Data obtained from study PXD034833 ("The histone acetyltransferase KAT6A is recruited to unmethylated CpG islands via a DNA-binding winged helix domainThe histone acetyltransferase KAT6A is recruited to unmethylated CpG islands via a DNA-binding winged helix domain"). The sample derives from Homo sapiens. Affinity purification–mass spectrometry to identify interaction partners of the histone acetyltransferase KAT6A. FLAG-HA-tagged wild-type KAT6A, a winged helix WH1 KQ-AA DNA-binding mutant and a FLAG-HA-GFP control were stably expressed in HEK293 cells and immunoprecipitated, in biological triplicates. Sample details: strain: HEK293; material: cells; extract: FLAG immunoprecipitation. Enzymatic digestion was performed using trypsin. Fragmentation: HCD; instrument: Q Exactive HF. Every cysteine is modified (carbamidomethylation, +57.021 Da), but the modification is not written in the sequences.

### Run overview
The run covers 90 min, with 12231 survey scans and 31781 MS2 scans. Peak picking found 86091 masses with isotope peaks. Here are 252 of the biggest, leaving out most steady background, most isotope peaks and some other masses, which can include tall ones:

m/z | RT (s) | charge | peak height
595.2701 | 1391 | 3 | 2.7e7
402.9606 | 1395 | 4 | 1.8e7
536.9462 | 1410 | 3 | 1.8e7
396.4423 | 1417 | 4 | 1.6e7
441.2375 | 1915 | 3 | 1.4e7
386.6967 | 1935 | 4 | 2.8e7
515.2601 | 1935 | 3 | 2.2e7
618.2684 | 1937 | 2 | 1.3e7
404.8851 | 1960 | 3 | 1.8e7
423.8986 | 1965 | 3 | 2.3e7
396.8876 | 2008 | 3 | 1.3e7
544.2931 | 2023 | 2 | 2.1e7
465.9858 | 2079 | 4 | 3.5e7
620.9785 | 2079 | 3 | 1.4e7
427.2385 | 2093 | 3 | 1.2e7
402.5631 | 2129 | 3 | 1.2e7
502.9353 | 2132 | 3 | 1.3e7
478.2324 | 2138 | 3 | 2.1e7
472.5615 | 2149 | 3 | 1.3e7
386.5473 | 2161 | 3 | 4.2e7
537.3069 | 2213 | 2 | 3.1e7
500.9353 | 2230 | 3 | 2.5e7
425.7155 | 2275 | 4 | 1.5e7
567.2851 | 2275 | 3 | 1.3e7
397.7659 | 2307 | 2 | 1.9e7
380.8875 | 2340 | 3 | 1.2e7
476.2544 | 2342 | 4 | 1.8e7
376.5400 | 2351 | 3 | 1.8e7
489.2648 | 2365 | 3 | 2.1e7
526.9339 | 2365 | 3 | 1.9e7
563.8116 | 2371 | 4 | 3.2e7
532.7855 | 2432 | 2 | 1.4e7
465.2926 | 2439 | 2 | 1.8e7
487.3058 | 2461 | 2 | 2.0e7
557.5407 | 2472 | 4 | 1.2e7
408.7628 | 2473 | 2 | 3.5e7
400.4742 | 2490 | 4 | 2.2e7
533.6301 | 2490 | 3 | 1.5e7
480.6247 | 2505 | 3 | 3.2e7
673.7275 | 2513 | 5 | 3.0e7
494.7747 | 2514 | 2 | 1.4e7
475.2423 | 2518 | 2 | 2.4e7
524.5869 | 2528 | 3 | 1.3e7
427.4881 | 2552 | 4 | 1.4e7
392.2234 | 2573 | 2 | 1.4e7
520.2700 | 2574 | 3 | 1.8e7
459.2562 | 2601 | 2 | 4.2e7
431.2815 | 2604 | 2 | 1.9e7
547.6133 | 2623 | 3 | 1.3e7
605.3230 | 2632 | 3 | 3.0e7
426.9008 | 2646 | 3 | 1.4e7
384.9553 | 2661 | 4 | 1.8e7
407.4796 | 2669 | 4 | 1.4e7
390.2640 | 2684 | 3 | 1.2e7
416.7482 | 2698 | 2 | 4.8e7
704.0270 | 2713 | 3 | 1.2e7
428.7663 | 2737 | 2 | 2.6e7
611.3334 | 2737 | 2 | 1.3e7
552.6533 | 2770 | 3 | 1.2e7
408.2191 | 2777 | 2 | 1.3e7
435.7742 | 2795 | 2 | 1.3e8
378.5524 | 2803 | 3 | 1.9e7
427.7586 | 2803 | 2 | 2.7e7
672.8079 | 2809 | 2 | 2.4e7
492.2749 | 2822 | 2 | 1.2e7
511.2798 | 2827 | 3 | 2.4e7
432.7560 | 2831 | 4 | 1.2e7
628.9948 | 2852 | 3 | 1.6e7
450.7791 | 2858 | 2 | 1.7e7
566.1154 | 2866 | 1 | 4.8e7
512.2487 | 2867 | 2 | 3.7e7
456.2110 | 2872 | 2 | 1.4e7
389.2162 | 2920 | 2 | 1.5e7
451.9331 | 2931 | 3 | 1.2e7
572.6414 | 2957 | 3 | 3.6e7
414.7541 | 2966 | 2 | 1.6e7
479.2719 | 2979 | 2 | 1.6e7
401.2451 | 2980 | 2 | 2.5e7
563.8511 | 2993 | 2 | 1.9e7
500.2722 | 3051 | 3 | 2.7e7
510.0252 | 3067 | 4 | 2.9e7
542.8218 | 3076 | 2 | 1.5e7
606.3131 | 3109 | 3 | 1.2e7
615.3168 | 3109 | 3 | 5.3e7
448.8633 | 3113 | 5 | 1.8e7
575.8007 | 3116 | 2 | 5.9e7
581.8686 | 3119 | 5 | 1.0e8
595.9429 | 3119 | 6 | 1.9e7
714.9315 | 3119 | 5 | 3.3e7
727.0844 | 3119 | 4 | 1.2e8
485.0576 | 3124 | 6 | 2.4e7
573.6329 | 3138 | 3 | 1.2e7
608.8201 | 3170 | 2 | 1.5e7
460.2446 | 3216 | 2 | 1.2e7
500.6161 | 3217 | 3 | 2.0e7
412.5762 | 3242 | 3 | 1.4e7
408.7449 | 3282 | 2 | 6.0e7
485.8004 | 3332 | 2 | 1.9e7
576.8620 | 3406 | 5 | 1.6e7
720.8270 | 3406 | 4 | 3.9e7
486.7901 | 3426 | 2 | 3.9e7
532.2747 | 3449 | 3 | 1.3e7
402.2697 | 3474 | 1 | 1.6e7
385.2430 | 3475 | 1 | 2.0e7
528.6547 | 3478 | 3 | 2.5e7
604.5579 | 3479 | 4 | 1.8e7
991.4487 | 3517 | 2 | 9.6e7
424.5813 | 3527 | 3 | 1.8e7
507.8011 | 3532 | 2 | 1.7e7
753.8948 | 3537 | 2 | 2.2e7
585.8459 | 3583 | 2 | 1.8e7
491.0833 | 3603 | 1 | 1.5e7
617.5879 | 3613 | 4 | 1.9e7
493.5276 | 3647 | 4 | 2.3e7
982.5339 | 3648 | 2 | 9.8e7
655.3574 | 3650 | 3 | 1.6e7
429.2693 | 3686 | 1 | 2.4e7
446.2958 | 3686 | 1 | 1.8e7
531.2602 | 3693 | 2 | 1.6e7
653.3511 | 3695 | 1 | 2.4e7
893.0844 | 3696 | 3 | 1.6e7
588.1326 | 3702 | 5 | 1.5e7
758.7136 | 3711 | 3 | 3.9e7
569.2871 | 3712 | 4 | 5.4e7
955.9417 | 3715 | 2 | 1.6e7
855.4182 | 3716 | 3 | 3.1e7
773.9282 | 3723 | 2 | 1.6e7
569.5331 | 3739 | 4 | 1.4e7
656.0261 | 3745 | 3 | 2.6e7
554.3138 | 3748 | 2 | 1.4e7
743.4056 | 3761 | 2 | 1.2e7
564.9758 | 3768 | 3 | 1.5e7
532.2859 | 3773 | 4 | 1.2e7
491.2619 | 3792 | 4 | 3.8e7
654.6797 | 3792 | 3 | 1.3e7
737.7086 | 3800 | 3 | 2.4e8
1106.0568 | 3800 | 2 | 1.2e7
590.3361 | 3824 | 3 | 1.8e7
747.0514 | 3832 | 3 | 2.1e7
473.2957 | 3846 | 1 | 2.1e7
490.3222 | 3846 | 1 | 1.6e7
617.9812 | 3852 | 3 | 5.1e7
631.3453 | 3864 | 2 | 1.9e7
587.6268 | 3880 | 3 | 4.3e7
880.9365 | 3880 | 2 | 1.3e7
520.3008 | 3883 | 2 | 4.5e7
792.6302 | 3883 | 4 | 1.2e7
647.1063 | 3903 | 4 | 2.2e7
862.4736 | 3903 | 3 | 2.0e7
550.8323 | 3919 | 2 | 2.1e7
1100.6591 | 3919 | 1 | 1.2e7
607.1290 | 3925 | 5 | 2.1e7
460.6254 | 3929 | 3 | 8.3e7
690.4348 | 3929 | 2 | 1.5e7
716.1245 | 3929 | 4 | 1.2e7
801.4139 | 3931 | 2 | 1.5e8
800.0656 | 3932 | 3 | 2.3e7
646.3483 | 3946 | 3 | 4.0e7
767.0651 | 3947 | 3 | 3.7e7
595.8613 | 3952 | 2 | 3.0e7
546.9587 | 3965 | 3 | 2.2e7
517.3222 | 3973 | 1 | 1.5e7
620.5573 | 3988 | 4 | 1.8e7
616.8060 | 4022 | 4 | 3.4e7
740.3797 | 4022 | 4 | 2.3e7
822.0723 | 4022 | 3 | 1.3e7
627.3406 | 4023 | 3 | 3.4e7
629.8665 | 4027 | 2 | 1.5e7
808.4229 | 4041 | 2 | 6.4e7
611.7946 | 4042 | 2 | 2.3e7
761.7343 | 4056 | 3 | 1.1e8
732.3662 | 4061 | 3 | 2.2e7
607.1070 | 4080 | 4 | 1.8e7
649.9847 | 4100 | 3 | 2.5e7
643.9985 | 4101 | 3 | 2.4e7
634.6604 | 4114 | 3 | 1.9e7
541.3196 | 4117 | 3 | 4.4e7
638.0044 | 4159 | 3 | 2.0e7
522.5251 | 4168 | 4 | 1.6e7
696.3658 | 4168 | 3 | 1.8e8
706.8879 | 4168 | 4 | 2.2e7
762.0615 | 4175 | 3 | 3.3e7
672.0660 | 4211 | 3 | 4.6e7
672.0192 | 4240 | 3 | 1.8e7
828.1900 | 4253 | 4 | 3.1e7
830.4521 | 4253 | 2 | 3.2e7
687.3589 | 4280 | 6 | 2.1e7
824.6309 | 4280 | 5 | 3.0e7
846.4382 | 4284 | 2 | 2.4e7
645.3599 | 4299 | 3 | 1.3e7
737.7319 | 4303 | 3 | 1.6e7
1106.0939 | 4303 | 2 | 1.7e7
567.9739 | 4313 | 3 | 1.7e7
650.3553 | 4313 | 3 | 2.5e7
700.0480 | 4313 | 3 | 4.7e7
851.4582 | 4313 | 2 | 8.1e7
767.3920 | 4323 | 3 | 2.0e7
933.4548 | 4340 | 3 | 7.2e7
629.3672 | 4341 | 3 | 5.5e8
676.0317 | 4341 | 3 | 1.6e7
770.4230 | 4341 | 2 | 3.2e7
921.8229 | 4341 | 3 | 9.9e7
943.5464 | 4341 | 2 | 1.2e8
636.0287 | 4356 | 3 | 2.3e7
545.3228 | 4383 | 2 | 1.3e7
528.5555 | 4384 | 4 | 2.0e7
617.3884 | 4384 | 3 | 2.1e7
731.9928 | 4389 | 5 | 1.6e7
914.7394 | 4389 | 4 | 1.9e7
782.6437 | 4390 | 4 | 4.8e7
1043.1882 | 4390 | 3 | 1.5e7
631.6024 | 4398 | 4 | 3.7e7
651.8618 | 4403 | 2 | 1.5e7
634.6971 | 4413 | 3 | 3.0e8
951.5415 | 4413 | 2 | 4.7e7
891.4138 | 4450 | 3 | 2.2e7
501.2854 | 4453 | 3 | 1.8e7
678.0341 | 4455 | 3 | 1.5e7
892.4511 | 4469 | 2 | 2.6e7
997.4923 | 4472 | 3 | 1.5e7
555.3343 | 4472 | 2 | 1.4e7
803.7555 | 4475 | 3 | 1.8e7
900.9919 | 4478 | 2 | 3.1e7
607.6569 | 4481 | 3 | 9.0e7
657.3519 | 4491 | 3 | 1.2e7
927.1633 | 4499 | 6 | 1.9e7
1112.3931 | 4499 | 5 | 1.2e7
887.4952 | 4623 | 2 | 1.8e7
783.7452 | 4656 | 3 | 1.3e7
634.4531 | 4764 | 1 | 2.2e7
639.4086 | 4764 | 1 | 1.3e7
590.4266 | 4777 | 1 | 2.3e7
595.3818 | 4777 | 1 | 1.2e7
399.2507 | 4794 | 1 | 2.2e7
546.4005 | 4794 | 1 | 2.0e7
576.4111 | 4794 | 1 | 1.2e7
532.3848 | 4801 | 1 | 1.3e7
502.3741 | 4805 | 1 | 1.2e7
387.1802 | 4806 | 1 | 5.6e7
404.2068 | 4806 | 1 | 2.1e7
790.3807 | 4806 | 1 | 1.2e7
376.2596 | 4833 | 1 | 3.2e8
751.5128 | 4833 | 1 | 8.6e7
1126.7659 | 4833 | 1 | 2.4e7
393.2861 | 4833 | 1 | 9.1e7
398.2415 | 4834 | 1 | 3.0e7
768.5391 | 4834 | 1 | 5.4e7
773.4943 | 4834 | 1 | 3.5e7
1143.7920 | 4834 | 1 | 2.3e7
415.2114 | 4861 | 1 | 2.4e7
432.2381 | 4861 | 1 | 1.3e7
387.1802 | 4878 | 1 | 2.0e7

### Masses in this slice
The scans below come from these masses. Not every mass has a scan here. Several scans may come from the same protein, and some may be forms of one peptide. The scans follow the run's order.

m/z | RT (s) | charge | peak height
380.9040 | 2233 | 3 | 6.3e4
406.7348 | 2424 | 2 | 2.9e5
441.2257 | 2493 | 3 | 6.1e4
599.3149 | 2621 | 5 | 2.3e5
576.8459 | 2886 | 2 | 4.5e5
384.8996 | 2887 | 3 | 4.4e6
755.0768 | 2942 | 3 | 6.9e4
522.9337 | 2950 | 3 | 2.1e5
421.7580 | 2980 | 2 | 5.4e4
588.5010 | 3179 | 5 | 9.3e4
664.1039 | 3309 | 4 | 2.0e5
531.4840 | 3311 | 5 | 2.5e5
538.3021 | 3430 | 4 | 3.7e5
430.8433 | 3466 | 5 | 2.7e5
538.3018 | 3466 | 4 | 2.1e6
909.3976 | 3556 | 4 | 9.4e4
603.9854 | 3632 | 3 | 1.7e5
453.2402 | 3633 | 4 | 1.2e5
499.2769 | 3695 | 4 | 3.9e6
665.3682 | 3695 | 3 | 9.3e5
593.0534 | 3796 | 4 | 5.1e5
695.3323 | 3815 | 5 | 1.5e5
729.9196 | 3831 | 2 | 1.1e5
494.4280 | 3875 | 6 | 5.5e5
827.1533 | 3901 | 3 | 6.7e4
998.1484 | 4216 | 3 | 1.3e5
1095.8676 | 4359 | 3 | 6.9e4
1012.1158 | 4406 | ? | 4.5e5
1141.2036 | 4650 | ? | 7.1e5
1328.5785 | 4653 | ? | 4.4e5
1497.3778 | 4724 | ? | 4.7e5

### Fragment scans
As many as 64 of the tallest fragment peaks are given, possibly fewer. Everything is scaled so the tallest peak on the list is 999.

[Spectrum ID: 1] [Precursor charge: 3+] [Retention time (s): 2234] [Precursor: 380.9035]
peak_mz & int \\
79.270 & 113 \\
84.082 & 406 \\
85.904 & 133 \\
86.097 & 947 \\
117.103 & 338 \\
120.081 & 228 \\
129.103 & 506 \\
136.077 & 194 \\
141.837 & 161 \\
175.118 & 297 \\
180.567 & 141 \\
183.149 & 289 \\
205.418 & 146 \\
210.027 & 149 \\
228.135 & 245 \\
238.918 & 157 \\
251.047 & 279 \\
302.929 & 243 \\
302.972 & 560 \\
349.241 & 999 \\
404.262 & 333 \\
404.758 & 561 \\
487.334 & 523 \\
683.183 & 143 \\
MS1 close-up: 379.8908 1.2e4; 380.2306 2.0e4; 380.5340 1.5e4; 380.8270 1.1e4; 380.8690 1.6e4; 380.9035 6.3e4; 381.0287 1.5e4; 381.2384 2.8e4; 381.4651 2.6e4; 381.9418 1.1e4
Peak identities: none
First choice: no peptide assigned

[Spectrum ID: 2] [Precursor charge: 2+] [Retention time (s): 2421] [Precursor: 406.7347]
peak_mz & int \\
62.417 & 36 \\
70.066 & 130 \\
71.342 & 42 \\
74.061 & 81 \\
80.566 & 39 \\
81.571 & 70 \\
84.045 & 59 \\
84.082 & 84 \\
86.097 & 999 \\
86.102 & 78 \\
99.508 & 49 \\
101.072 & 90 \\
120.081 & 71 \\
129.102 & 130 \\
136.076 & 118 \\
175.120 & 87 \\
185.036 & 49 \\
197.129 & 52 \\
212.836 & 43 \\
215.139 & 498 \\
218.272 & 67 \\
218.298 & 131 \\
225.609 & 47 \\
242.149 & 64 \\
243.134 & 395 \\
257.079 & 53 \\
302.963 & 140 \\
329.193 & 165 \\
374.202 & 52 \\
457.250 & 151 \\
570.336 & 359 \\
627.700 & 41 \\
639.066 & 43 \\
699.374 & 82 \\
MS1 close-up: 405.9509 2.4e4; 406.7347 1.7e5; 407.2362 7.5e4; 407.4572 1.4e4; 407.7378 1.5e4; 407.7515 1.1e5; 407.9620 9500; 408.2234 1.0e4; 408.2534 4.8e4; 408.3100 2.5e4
Peak identities: immonium P 70.066, immonium E-H2O 84.045, immonium L/I 86.097, immonium Q 101.072, y_1 175.120, a_2 215.139, int LQ 242.149, b_2 243.134, y_3 329.193, y_4 457.250, y_5 570.336, y_6 699.374
First choice: LELQGPR - very high
From: Nucleolin (NCL, P19338) (or a close relative)

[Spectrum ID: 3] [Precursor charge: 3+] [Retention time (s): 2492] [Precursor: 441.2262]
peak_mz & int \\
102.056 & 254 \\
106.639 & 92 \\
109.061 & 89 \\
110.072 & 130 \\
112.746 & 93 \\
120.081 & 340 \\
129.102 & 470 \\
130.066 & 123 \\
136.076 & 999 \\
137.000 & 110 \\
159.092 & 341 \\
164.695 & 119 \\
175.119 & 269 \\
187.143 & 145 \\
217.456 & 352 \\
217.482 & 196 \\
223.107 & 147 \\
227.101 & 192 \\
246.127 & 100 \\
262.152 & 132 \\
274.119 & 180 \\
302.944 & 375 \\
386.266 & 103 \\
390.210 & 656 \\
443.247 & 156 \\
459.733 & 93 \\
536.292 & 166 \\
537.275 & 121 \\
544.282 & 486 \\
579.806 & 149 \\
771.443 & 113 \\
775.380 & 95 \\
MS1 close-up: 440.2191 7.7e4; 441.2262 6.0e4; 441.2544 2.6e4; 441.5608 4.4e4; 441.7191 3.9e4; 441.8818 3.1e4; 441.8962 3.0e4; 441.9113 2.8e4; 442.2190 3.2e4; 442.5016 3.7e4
Peak identities: immonium Y 136.076, immonium W 159.092, y_1 175.119, a_2 223.107, y_2 262.152, int SW 274.119, y_8 2+ 443.247, y_9 2+ 536.292, y_5 544.282, y_10 2+ 579.806, y_7 771.443
First choice: YSWNVKPNASR - very high
From: RNA/RNP complex-1-interacting phosphatase (DUSP11, O75319)

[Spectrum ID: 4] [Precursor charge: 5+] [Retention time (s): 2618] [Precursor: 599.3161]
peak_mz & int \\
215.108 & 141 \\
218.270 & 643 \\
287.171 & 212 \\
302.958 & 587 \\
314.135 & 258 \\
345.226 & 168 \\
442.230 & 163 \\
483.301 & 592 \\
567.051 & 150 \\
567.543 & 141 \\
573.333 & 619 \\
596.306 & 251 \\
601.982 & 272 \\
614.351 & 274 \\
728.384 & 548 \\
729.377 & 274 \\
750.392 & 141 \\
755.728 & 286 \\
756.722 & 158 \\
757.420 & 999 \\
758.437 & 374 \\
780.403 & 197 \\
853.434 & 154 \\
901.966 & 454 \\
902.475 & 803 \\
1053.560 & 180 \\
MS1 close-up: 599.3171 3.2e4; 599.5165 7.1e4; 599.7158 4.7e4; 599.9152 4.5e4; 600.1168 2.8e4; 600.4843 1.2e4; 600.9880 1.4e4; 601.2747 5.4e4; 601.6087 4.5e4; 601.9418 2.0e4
Peak identities: y_5 2+ 287.171, b_5 483.301, y_5 573.333, b_6 614.351, b_7 728.384, y_21 3+ 755.728, y_7 758.437, y_16 2+ 853.434, y_17 2+ 901.966, y_17 2+ isotope 902.475, b_10 1053.560
First choice: VRGVAMNPVEHPFGGGNHQHIGKPSTIR - high
From: Large ribosomal subunit protein uL2 (RPL8, P62917)

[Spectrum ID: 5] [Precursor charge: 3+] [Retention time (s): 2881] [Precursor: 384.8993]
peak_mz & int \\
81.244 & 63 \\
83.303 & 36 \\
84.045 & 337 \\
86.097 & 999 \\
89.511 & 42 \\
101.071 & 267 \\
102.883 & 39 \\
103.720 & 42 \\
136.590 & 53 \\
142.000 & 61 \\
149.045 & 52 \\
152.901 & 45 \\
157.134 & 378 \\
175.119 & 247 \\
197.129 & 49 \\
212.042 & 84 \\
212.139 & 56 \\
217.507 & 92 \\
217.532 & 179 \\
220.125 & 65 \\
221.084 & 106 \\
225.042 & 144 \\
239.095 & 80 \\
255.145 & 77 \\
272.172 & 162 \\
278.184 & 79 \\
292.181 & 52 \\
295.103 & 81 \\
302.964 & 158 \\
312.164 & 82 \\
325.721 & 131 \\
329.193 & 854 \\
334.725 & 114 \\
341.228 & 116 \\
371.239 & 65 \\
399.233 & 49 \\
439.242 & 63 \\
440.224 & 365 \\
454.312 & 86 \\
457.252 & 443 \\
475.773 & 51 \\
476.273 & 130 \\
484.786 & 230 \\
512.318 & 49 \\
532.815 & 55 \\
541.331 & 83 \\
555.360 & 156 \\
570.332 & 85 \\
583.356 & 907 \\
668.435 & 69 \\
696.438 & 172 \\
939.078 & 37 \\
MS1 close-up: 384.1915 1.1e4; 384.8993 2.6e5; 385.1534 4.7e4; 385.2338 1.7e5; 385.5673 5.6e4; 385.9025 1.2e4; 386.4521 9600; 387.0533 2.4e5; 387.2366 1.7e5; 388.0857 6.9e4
Compared with scan 2, this peptide measures about 340.22 Da heavier. The peaks in common include scan 2's y_1, y_3, y_4 and y_5. Moved by the same mass: that scan's b_2 to 583.356 (b_5 here).
Peak identities: immonium E-H2O 84.045, immonium L/I 86.097, immonium Q 101.071, y_2 2+ 136.590, a_2 157.134, y_1 175.119, y_2-NH3 255.145, y_2 272.172, b_5 2+ 292.181, y_3-NH3 312.164, y_3 329.193, b_3 341.228, int RLE 399.233, y_4-H2O 439.242, y_4-NH3 440.224, b_4 454.312, y_4 457.252, y_8-H2O 2+ 475.773, y_8-NH3 2+ 476.273, y_8 2+ 484.786, int IRLE 512.318, y_9-NH3 2+ 532.815, y_9 2+ 541.331, a_5 555.360, y_5 570.332, b_5 583.356, b_6 696.438
First choice: AIRLELQGPR - very high
From: Nucleolin (NCL, P19338)

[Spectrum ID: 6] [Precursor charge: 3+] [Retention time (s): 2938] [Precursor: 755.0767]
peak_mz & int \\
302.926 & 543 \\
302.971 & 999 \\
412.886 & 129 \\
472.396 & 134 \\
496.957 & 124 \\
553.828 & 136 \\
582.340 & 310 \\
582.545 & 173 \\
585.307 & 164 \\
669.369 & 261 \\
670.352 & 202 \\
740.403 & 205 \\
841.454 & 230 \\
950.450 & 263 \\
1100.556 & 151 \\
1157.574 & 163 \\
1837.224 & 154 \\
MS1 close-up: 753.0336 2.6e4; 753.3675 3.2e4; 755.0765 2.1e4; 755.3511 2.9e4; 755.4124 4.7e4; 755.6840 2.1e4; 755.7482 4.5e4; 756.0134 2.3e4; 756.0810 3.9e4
Peak identities: b_12 2+ 553.828, y_6 582.340, y_7 669.369, y_8 740.403, y_9 841.454, y_12 1100.556, y_13 1157.574
First choice: ATRAPVASPAALGSTATASPAAPAR - high
From: Zinc finger protein 574 (ZNF574, Q6ZN55)

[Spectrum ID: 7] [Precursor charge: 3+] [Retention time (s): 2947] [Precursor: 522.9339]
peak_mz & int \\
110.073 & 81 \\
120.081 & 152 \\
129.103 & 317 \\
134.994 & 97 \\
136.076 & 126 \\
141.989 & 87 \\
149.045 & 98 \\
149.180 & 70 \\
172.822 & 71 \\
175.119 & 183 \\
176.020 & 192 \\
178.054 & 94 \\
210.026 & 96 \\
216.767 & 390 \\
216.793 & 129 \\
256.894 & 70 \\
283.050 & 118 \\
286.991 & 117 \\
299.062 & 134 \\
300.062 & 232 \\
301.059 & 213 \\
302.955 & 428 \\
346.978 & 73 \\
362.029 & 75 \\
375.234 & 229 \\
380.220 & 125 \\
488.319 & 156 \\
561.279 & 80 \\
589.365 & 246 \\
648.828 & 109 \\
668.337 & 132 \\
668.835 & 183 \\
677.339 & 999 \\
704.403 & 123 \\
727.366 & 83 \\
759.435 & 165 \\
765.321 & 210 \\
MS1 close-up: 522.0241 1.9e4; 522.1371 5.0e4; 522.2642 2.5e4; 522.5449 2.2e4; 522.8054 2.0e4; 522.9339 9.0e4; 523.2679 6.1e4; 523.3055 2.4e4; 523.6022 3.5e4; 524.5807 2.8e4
Peak identities: immonium Y 136.076, y_1 175.119, y_3 375.234, y_4 488.319, y_5 589.365, y_11 2+ 648.828, y_12-H2O 2+ 668.337, y_12-H2O 2+ isotope 668.835, y_12 2+ 677.339
First choice: GGVGSRADYDTLSLR - very high
From: Plakophilin-3 (PKP3, Q9Y446)

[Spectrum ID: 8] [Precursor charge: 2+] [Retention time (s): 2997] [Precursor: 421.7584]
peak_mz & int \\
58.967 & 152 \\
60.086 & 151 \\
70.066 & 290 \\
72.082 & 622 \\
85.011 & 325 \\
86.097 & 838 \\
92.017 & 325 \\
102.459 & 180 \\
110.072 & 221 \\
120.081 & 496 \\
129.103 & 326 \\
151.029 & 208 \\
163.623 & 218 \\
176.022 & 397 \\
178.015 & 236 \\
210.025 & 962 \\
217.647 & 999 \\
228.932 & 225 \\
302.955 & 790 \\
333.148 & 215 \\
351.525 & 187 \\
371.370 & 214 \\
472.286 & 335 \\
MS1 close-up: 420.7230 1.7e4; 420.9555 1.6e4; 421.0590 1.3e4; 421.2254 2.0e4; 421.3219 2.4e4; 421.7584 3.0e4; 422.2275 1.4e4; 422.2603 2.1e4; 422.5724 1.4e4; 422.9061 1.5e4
Peak identities: none
First choice: not identified

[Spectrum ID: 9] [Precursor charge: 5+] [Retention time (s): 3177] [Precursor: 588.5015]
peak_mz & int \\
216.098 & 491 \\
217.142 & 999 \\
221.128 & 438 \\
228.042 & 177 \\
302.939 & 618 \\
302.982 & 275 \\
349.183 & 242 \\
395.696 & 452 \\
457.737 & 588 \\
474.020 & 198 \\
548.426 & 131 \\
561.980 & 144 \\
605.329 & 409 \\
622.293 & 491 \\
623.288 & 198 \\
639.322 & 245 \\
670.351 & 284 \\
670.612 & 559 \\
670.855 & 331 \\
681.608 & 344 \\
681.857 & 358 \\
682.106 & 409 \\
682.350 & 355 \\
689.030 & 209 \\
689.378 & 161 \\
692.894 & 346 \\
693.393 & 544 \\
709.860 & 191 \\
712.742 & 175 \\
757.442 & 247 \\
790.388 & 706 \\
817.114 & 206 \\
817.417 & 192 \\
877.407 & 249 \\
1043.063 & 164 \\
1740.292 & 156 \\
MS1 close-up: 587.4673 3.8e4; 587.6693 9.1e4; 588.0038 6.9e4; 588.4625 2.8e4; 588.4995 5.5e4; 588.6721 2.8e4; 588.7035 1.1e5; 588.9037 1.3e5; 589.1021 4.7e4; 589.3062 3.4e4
Peak identities: b_2 216.098, y_3 349.183, y_7 2+ 395.696, y_5 622.293, y_19 3+ 689.030, b_14 2+ 709.860, y_7 790.388, y_8 877.407
First choice: SQGLSGDKTSGFRPIAKPAYSPASWSSR - high
From: Plakophilin-3 (PKP3, Q9Y446)

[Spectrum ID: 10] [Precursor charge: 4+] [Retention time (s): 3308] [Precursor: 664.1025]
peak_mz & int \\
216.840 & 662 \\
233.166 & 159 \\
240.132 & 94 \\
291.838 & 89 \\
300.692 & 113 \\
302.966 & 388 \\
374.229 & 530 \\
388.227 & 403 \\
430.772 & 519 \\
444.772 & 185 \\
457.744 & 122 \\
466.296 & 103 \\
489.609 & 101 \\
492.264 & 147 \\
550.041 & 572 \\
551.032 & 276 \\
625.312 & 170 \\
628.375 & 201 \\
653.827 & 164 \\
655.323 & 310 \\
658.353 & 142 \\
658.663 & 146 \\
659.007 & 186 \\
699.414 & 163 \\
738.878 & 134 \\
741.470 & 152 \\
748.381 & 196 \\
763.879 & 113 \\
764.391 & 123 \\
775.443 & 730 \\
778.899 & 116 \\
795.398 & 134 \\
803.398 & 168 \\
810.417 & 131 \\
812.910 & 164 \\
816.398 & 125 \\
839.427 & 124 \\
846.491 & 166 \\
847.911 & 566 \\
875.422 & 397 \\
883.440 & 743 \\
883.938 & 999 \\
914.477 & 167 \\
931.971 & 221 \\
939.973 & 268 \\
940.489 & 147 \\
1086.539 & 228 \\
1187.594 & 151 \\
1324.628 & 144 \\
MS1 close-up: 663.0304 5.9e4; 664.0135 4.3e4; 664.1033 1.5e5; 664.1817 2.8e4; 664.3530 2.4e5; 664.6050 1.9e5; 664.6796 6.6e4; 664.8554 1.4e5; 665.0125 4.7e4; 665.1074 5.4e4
Peak identities: b_6 2+ 388.227, b_7 2+ 444.772, b_13 3+ 489.609, y_4 492.264, b_5 628.375, y_11-H2O 2+ 653.827, y_5 655.323, y_13-H2O 2+ 738.878, b_6 775.443, y_14-H2O 2+ 803.398, y_15 2+ 847.911, y_16 2+ 883.440, y_16 2+ isotope 883.938, y_17 2+ 939.973, y_9 1086.539, y_10 1187.594, y_11 1324.628
First choice: KRTELFIAAEGIHTGQFVYCGKK - high
From: Large ribosomal subunit protein uL2 (RPL8, P62917)

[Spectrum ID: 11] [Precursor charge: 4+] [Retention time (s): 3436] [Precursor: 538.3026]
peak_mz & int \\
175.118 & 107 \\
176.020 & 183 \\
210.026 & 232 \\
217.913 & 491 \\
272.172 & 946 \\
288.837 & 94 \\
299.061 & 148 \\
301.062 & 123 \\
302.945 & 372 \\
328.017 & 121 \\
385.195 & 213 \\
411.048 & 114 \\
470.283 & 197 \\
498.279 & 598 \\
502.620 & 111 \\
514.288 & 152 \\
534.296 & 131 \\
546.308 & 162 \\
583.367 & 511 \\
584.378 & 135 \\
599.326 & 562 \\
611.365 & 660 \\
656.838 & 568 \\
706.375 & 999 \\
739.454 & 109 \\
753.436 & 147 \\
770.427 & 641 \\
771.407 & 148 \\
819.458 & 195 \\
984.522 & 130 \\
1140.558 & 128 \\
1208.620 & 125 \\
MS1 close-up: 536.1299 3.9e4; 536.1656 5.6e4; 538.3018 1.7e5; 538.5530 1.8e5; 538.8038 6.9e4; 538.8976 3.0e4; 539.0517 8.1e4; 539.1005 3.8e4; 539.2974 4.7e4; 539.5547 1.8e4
Peak identities: y_1 175.118, y_2 272.172, b_4 385.195, a_5 470.283, b_5 498.279, b_14 3+ 502.620, b_15 3+ 546.308, a_6 583.367, y_10 2+ 599.326, b_6 611.365, y_11 2+ 656.838, y_12 2+ 706.375, b_7 739.454, b_14 2+ 753.436, y_13 2+ 770.427, y_8 984.522
First choice: RGNGLIKVN[+0.9840]GRPLEMIEPR - very high
From: Small ribosomal subunit protein uS9 (RPS16, P62249)

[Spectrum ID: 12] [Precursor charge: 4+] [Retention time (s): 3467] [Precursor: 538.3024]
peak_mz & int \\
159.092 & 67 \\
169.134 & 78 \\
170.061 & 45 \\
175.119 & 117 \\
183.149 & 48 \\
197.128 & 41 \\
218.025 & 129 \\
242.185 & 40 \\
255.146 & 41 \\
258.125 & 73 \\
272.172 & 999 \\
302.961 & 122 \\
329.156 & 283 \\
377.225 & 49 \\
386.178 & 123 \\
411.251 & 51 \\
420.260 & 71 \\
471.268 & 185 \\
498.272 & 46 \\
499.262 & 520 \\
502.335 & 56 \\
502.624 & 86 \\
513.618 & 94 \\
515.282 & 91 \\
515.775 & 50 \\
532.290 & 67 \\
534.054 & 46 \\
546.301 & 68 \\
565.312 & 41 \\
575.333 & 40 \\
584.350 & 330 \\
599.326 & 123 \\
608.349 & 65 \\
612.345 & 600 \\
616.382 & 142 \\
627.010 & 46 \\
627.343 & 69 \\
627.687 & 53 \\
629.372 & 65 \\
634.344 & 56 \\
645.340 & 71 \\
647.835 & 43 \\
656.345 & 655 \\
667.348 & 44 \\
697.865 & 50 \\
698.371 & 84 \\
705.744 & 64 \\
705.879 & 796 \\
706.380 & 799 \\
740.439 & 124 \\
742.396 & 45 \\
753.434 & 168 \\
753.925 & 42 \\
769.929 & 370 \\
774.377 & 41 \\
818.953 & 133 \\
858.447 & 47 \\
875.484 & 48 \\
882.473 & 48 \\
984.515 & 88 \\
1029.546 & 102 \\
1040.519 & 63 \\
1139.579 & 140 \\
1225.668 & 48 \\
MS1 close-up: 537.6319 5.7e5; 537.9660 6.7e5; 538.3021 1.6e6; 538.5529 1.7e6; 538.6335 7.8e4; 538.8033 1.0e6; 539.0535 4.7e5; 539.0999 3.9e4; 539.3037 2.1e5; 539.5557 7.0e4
The same precursor as scan 11. A modification may sit on another residue here, which would move the fragments between the two sites. Shared peaks include scan 11's b_14 2+, b_14 3+, b_15 3+, y_1, y_2, y_8 and y_10 2+.
Peak identities: y_1 175.119, int IK 242.185, y_2-NH3 255.146, y_2 272.172, b_3 329.156, b_4 386.178, b_8-H2O 2+ 411.251, b_8 2+ 420.260, a_5 471.268, b_5 499.262, b_14 3+ 502.624, y_13 3+ 513.618, parent-NH3 4+ 534.054, b_15 3+ 546.301, b_11-NH3 2+ 575.333, a_6 584.350, y_10 2+ 599.326, b_6 612.345, b_17 3+ 627.010, b_17 3+ isotope 627.343, y_5 645.340, y_11-NH3 2+ 647.835, y_11 2+ 656.345, y_12 2+ 705.879, y_12 2+ isotope 706.380, b_7 740.439, b_14 2+ 753.434, y_13 2+ 769.929, y_6 774.377, b_15 2+ 818.953, b_16 2+ 875.484, y_8 984.515
First choice: RGN[+0.9840]GLIKVNGRPLEMIEPR - high
From: Small ribosomal subunit protein uS9 (RPS16, P62249)

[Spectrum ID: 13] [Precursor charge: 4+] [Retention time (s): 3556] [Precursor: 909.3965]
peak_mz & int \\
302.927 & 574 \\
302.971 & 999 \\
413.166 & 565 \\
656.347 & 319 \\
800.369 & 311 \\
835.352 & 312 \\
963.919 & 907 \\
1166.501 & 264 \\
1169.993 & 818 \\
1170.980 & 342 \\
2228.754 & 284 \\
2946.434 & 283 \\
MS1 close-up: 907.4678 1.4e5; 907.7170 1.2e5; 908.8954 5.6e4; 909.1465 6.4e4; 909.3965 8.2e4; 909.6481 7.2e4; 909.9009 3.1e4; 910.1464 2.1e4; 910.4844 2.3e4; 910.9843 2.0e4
Peak identities: int PAED 413.166, y_6 656.347, y_14 2+ 800.369, b_7 835.352, y_17 2+ 963.919, b_10 1166.501, y_21 2+ 1169.993
First choice: MEKGEPYMSIQPAEDPDDYDDGFSMKHTATAR selected as M+2 - low
From: SWI/SNF-related matrix-associated actin-dependent regulator of chromatin subfamily E member 1 (SMARCE1, Q969G3), if the peptide is right

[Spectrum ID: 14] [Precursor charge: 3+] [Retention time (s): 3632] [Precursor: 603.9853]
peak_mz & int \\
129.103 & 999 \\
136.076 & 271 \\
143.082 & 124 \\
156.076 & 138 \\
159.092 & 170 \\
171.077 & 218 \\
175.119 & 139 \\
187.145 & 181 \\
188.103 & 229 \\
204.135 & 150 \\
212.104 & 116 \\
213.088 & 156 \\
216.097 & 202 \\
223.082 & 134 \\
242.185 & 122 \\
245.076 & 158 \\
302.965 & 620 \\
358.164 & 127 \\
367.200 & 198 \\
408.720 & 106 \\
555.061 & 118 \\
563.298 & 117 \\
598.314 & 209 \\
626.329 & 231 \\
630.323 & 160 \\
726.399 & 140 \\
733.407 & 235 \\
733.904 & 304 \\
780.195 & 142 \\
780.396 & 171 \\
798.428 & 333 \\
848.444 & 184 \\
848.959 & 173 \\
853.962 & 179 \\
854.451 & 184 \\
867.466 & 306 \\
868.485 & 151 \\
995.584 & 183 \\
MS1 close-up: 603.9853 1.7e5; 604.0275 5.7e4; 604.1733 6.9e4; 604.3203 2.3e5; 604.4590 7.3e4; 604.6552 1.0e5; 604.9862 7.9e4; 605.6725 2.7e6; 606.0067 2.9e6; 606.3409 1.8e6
Peak identities: y_1-H2O 129.103, immonium Y 136.076, a_2 188.103, y_2 204.135, b_2 216.097, y_3 367.200, parent-NH3 3+ 598.314, y_5 626.329, y_13 2+ 733.407, y_13 2+ isotope 733.904, y_15 2+ 848.444, y_8 867.466, y_9 995.584
First choice: NTEDEILKAAVMKYGK - very high
From: Cell division cycle 5-like protein (CDC5L, Q99459)

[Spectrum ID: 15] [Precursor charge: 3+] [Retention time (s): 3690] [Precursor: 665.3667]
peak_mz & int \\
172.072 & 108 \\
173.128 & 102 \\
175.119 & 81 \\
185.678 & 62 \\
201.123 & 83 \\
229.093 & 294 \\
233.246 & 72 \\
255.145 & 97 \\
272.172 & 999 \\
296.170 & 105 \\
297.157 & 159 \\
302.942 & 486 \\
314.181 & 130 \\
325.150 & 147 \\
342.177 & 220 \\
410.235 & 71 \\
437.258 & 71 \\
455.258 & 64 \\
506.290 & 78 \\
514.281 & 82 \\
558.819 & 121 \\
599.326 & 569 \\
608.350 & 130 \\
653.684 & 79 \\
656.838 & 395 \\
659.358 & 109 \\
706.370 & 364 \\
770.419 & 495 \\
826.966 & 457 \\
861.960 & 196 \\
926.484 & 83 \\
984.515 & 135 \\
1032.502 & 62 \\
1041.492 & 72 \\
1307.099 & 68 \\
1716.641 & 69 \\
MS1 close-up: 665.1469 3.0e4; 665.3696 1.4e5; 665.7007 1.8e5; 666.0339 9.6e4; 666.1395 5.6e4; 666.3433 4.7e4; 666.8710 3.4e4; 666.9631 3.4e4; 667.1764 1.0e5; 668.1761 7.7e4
Against scan 12, this peptide measures about 156.10 Da lighter. Recurring here: scan 12's y_1, y_2, y_8 and y_10 2+.
Peak identities: b_2 172.072, y_1 175.119, b_3 229.093, y_2-NH3 255.145, y_2 272.172, a_4 314.181, b_4-NH3 325.150, b_4 342.177, b_5 455.258, y_10 2+ 599.326, y_11 2+ 656.838, parent-H2O 3+ 659.358, y_12 2+ 706.370, y_13 2+ 770.419, y_14 2+ 826.966, b_16 2+ 861.960, y_8 984.515
First choice: GNGLIKVN[+0.9840]GRPLEMIEPR - very high
From: Small ribosomal subunit protein uS9 (RPS16, P62249)

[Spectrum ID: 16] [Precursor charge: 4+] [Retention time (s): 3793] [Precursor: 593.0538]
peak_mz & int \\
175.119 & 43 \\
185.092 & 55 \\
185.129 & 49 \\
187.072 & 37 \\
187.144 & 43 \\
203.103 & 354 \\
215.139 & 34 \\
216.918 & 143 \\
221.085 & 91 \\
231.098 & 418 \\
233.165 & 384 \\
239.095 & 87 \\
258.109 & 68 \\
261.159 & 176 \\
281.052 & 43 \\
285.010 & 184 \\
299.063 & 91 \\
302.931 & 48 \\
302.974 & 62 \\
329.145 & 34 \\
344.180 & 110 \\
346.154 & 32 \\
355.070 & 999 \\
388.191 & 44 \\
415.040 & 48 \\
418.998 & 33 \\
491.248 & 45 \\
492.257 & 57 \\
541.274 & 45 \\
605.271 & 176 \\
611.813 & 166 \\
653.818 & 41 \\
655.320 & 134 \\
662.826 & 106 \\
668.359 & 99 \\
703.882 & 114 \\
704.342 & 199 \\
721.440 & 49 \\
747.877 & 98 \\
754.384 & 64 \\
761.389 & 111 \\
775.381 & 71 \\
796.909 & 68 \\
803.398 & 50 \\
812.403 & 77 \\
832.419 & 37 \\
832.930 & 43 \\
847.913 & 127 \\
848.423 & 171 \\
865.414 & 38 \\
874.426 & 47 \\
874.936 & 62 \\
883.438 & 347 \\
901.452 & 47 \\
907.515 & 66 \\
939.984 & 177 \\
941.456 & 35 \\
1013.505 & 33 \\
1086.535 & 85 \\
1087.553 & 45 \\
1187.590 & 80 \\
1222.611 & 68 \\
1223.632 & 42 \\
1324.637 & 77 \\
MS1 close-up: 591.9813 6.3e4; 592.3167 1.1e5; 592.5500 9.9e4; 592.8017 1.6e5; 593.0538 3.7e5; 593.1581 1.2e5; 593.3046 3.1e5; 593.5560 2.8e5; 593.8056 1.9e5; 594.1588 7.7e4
Relative to scan 10, this peptide measures about 284.19 Da lighter. Shared peaks include that scan's y_4, y_5, y_9, y_10, y_11, y_15 2+, y_16 2+ and y_17 2+. Shifted by that mass: that scan's b_5 to 344.180 (b_3 here), b_6 to 491.248 (b_4 here).
Peak identities: a_2 203.103, b_2 231.098, int AEG 258.109, int AAEG 329.145, b_3 344.180, int CGK 346.154, b_4 491.248, y_4 492.257, y_11-H2O 2+ 653.818, y_5 655.320, y_11 2+ 662.826, y_13 2+ 747.877, y_6 754.384, y_14-H2O 2+ 803.398, y_14 2+ 812.403, y_15 2+ 847.913, y_16-H2O 2+ 874.426, y_16-NH3 2+ 874.936, y_16 2+ 883.438, y_7 901.452, y_17 2+ 939.984, y_18 2+ 1013.505, y_9 1086.535, y_10 1187.590, y_11 1324.637
First choice: TELFIAAEGIHTGQFVYCGKK - very high
From: Large ribosomal subunit protein uL2 (RPL8, P62917)

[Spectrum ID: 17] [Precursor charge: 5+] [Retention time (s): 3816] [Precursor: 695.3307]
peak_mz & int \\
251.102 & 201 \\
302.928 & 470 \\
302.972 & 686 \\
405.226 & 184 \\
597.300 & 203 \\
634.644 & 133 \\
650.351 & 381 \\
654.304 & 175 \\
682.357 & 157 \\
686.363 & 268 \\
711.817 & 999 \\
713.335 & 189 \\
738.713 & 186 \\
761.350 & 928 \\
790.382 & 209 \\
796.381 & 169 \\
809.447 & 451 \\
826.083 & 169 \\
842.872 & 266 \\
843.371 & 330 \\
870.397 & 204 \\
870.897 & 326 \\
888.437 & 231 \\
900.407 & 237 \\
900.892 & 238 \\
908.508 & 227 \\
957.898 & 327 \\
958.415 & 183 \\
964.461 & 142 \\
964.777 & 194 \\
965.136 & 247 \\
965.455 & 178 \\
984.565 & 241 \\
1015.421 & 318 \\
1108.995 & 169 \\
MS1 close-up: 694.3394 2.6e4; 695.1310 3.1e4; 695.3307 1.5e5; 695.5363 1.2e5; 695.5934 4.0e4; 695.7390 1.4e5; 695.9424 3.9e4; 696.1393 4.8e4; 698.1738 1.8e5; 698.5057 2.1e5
Peak identities: y_11 2+ 654.304, y_12 2+ 711.817, y_13 2+ 761.350, y_14 2+ 842.872, y_14 2+ isotope 843.371, y_15 2+ 900.407, y_16 2+ 957.898, b_10 984.565, y_17 2+ 1015.421
First choice: LISDKIGSLGLGTGEDDDYVDDFNSTSHRSEK selected as M+2 - high
From: Centrosomal protein 43 (CEP43, O95684)

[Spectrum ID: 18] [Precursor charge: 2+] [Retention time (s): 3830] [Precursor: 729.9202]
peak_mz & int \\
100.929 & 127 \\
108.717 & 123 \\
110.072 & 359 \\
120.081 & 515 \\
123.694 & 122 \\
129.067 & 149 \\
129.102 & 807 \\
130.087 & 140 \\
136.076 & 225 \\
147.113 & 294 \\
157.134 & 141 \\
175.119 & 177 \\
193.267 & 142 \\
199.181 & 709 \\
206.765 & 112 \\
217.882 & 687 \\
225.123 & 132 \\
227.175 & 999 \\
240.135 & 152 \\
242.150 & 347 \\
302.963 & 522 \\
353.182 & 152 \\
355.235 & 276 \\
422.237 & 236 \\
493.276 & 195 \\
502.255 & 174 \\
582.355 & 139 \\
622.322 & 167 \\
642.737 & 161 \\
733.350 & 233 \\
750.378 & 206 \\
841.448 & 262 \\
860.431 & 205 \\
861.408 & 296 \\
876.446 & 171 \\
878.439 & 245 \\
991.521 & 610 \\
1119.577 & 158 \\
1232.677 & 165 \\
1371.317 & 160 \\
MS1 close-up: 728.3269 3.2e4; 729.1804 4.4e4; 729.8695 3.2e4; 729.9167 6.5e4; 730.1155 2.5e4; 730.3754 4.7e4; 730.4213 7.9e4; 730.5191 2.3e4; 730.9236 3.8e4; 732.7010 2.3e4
Peak identities: immonium F 120.081, y_1-H2O 129.102, y_1-NH3 130.087, y_1 147.113, a_2 199.181, b_2 227.175, int LQ 242.150, int LLQ 355.235, y_3 422.237, y_4 493.276, y_5 622.322, y_6-NH3 733.350, y_6 750.378, y_7-H2O 860.431, y_7-NH3 861.408, y_7 878.439, y_8 991.521, y_9 1119.577, y_10 1232.677
First choice: ILLQLQQEAFQK - very high
From: T-cell leukemia homeobox protein 1 (TLX1, P31314)

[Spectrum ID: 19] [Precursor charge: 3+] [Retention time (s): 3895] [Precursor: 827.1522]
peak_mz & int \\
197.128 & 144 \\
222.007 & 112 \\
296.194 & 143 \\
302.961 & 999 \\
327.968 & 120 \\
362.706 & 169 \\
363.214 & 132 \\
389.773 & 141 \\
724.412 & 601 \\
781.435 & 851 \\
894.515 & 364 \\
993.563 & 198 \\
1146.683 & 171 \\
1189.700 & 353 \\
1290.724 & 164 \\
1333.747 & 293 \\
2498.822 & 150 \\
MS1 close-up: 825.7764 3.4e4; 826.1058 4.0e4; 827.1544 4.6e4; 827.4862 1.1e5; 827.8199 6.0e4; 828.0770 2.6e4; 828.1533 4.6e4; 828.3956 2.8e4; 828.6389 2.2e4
Peak identities: int PV 197.128, int PVV 296.194, y_7 2+ 362.706, y_7 724.412, y_8 781.435, y_9 894.515, b_12 1146.683, y_12 1189.700, b_14 1290.724, y_14 1333.747
First choice: ATPTKAPAPVVLGSPVVLGPPVGQAR - low
From: Zinc finger protein 574 (ZNF574, Q6ZN55), if the peptide is right

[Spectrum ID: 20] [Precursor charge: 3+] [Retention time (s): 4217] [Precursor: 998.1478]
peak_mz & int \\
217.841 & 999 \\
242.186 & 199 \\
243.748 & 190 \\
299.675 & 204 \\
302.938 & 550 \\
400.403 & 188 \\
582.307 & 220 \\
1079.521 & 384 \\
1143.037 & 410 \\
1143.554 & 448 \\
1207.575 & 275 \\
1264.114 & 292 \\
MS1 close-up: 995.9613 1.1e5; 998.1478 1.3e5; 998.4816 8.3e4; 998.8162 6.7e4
Peak identities: y_18 2+ 1143.037, y_20 2+ 1264.114
First choice: IGFFNQQYAEQLRMEETPTEYLQR selected as M+1 - low; alternatively IGFFNQQYAEQ[+0.9840]LRMEETPTEYLQR - very low; alternatively IGFFNQQYAEQLRMEETPTEYLQ[+0.9840]R - very low
From: ATP-binding cassette sub-family F member 1 (ABCF1, Q8NE71), if the peptide is right

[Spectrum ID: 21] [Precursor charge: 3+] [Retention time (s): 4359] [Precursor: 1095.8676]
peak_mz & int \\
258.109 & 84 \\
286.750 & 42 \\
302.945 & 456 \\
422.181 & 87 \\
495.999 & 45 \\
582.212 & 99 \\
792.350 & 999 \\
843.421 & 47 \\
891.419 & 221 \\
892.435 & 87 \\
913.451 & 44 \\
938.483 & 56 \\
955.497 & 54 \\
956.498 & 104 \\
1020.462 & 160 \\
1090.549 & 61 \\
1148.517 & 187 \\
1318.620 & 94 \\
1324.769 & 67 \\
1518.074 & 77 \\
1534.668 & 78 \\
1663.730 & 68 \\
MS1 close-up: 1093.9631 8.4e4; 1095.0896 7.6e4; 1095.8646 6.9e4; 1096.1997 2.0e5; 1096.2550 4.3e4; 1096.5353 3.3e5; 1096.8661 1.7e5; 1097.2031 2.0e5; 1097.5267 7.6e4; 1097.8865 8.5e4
Peak identities: int QE 258.109, y_3 422.181, y_4 582.212, y_6 792.350, b_9 843.421, y_7 891.419, b_10-H2O 938.483, b_10 956.498, y_8 1020.462, y_9 1148.517, y_11 1318.620, y_14 1663.730
First choice: GILSSQAEGLANGPDVLETDGLQEVPLCSCR - high
From: Histone-lysine N-methyltransferase EHMT1 (EHMT1, Q9H9B1)

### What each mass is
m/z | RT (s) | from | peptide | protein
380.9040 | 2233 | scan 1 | no label | -
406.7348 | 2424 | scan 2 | LELQGPR | NCL (or a close relative)
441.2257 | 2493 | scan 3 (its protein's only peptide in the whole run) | YSWNVKPNASR | DUSP11 (rests on one peptide)
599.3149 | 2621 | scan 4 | VRGVAMNPVEHPFGGGNHQHIGKPSTIR | RPL8
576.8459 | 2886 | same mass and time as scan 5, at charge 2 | AIRLELQGPR | NCL
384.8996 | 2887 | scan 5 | AIRLELQGPR | NCL
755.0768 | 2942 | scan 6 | ATRAPVASPAALGSTATASPAAPAR | ZNF574
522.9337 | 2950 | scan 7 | GGVGSRADYDTLSLR | PKP3
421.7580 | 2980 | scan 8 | no label | -
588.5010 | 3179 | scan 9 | SQGLSGDKTSGFRPIAKPAYSPASWSSR | PKP3
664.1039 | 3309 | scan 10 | KRTELFIAAEGIHTGQFVYCGKK | RPL8
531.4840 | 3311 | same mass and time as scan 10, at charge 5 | KRTELFIAAEGIHTGQFVYCGKK | RPL8
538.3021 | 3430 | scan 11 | RGNGLIKVN[+0.9840]GRPLEMIEPR | RPS16
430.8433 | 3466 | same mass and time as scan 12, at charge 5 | RGN[+0.9840]GLIKVNGRPLEMIEPR | RPS16
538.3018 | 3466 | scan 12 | RGN[+0.9840]GLIKVNGRPLEMIEPR | RPS16
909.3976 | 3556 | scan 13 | MEKGEPYMSIQPAEDPDDYDDGFSMKHTATAR selected as M+2 (uncertain) | SMARCE1, if the peptide is right
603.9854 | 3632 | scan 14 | NTEDEILKAAVMKYGK | CDC5L
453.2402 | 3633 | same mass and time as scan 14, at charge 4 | NTEDEILKAAVMKYGK | CDC5L
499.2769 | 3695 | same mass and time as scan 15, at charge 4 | GNGLIKVN[+0.9840]GRPLEMIEPR | RPS16
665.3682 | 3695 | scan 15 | GNGLIKVN[+0.9840]GRPLEMIEPR | RPS16
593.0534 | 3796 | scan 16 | TELFIAAEGIHTGQFVYCGKK | RPL8
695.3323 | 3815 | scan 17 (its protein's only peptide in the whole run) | LISDKIGSLGLGTGEDDDYVDDFNSTSHRSEK selected as M+2 | CEP43 (rests on one peptide)
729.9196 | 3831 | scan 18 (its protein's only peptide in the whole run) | ILLQLQQEAFQK | TLX1 (rests on one peptide)
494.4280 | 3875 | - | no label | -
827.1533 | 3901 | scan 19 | ATPTKAPAPVVLGSPVVLGPPVGQAR (uncertain) | ZNF574, if the peptide is right
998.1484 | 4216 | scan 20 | IGFFNQQYAEQLRMEETPTEYLQR selected as M+1 (only a guess) | ABCF1, if the peptide is right
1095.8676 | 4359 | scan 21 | GILSSQAEGLANGPDVLETDGLQEVPLCSCR | EHMT1
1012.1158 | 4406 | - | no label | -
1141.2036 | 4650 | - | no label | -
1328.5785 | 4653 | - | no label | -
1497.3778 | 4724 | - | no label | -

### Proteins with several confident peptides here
- Scans 2 and 5: 2 peptides of Nucleolin (NCL, P19338). These scans cover residues 552-561 of its 710 residues. 1 of the peptides could also come from a close relative.
- Scans 4, 10 and 16: 3 peptides of Large ribosomal subunit protein uL2 (RPL8, P62917). These scans cover residues 71-93 and 199-226 of its 257 residues.
- Scans 7 and 9: 2 peptides of Plakophilin-3 (PKP3, Q9Y446). These scans cover residues 95-122 and 168-182 of its 797 residues.
- Scans 11, 12 and 15: 2 peptides of Small ribosomal subunit protein uS9 (RPS16, P62249). These scans cover residues 27-45 of its 146 residues.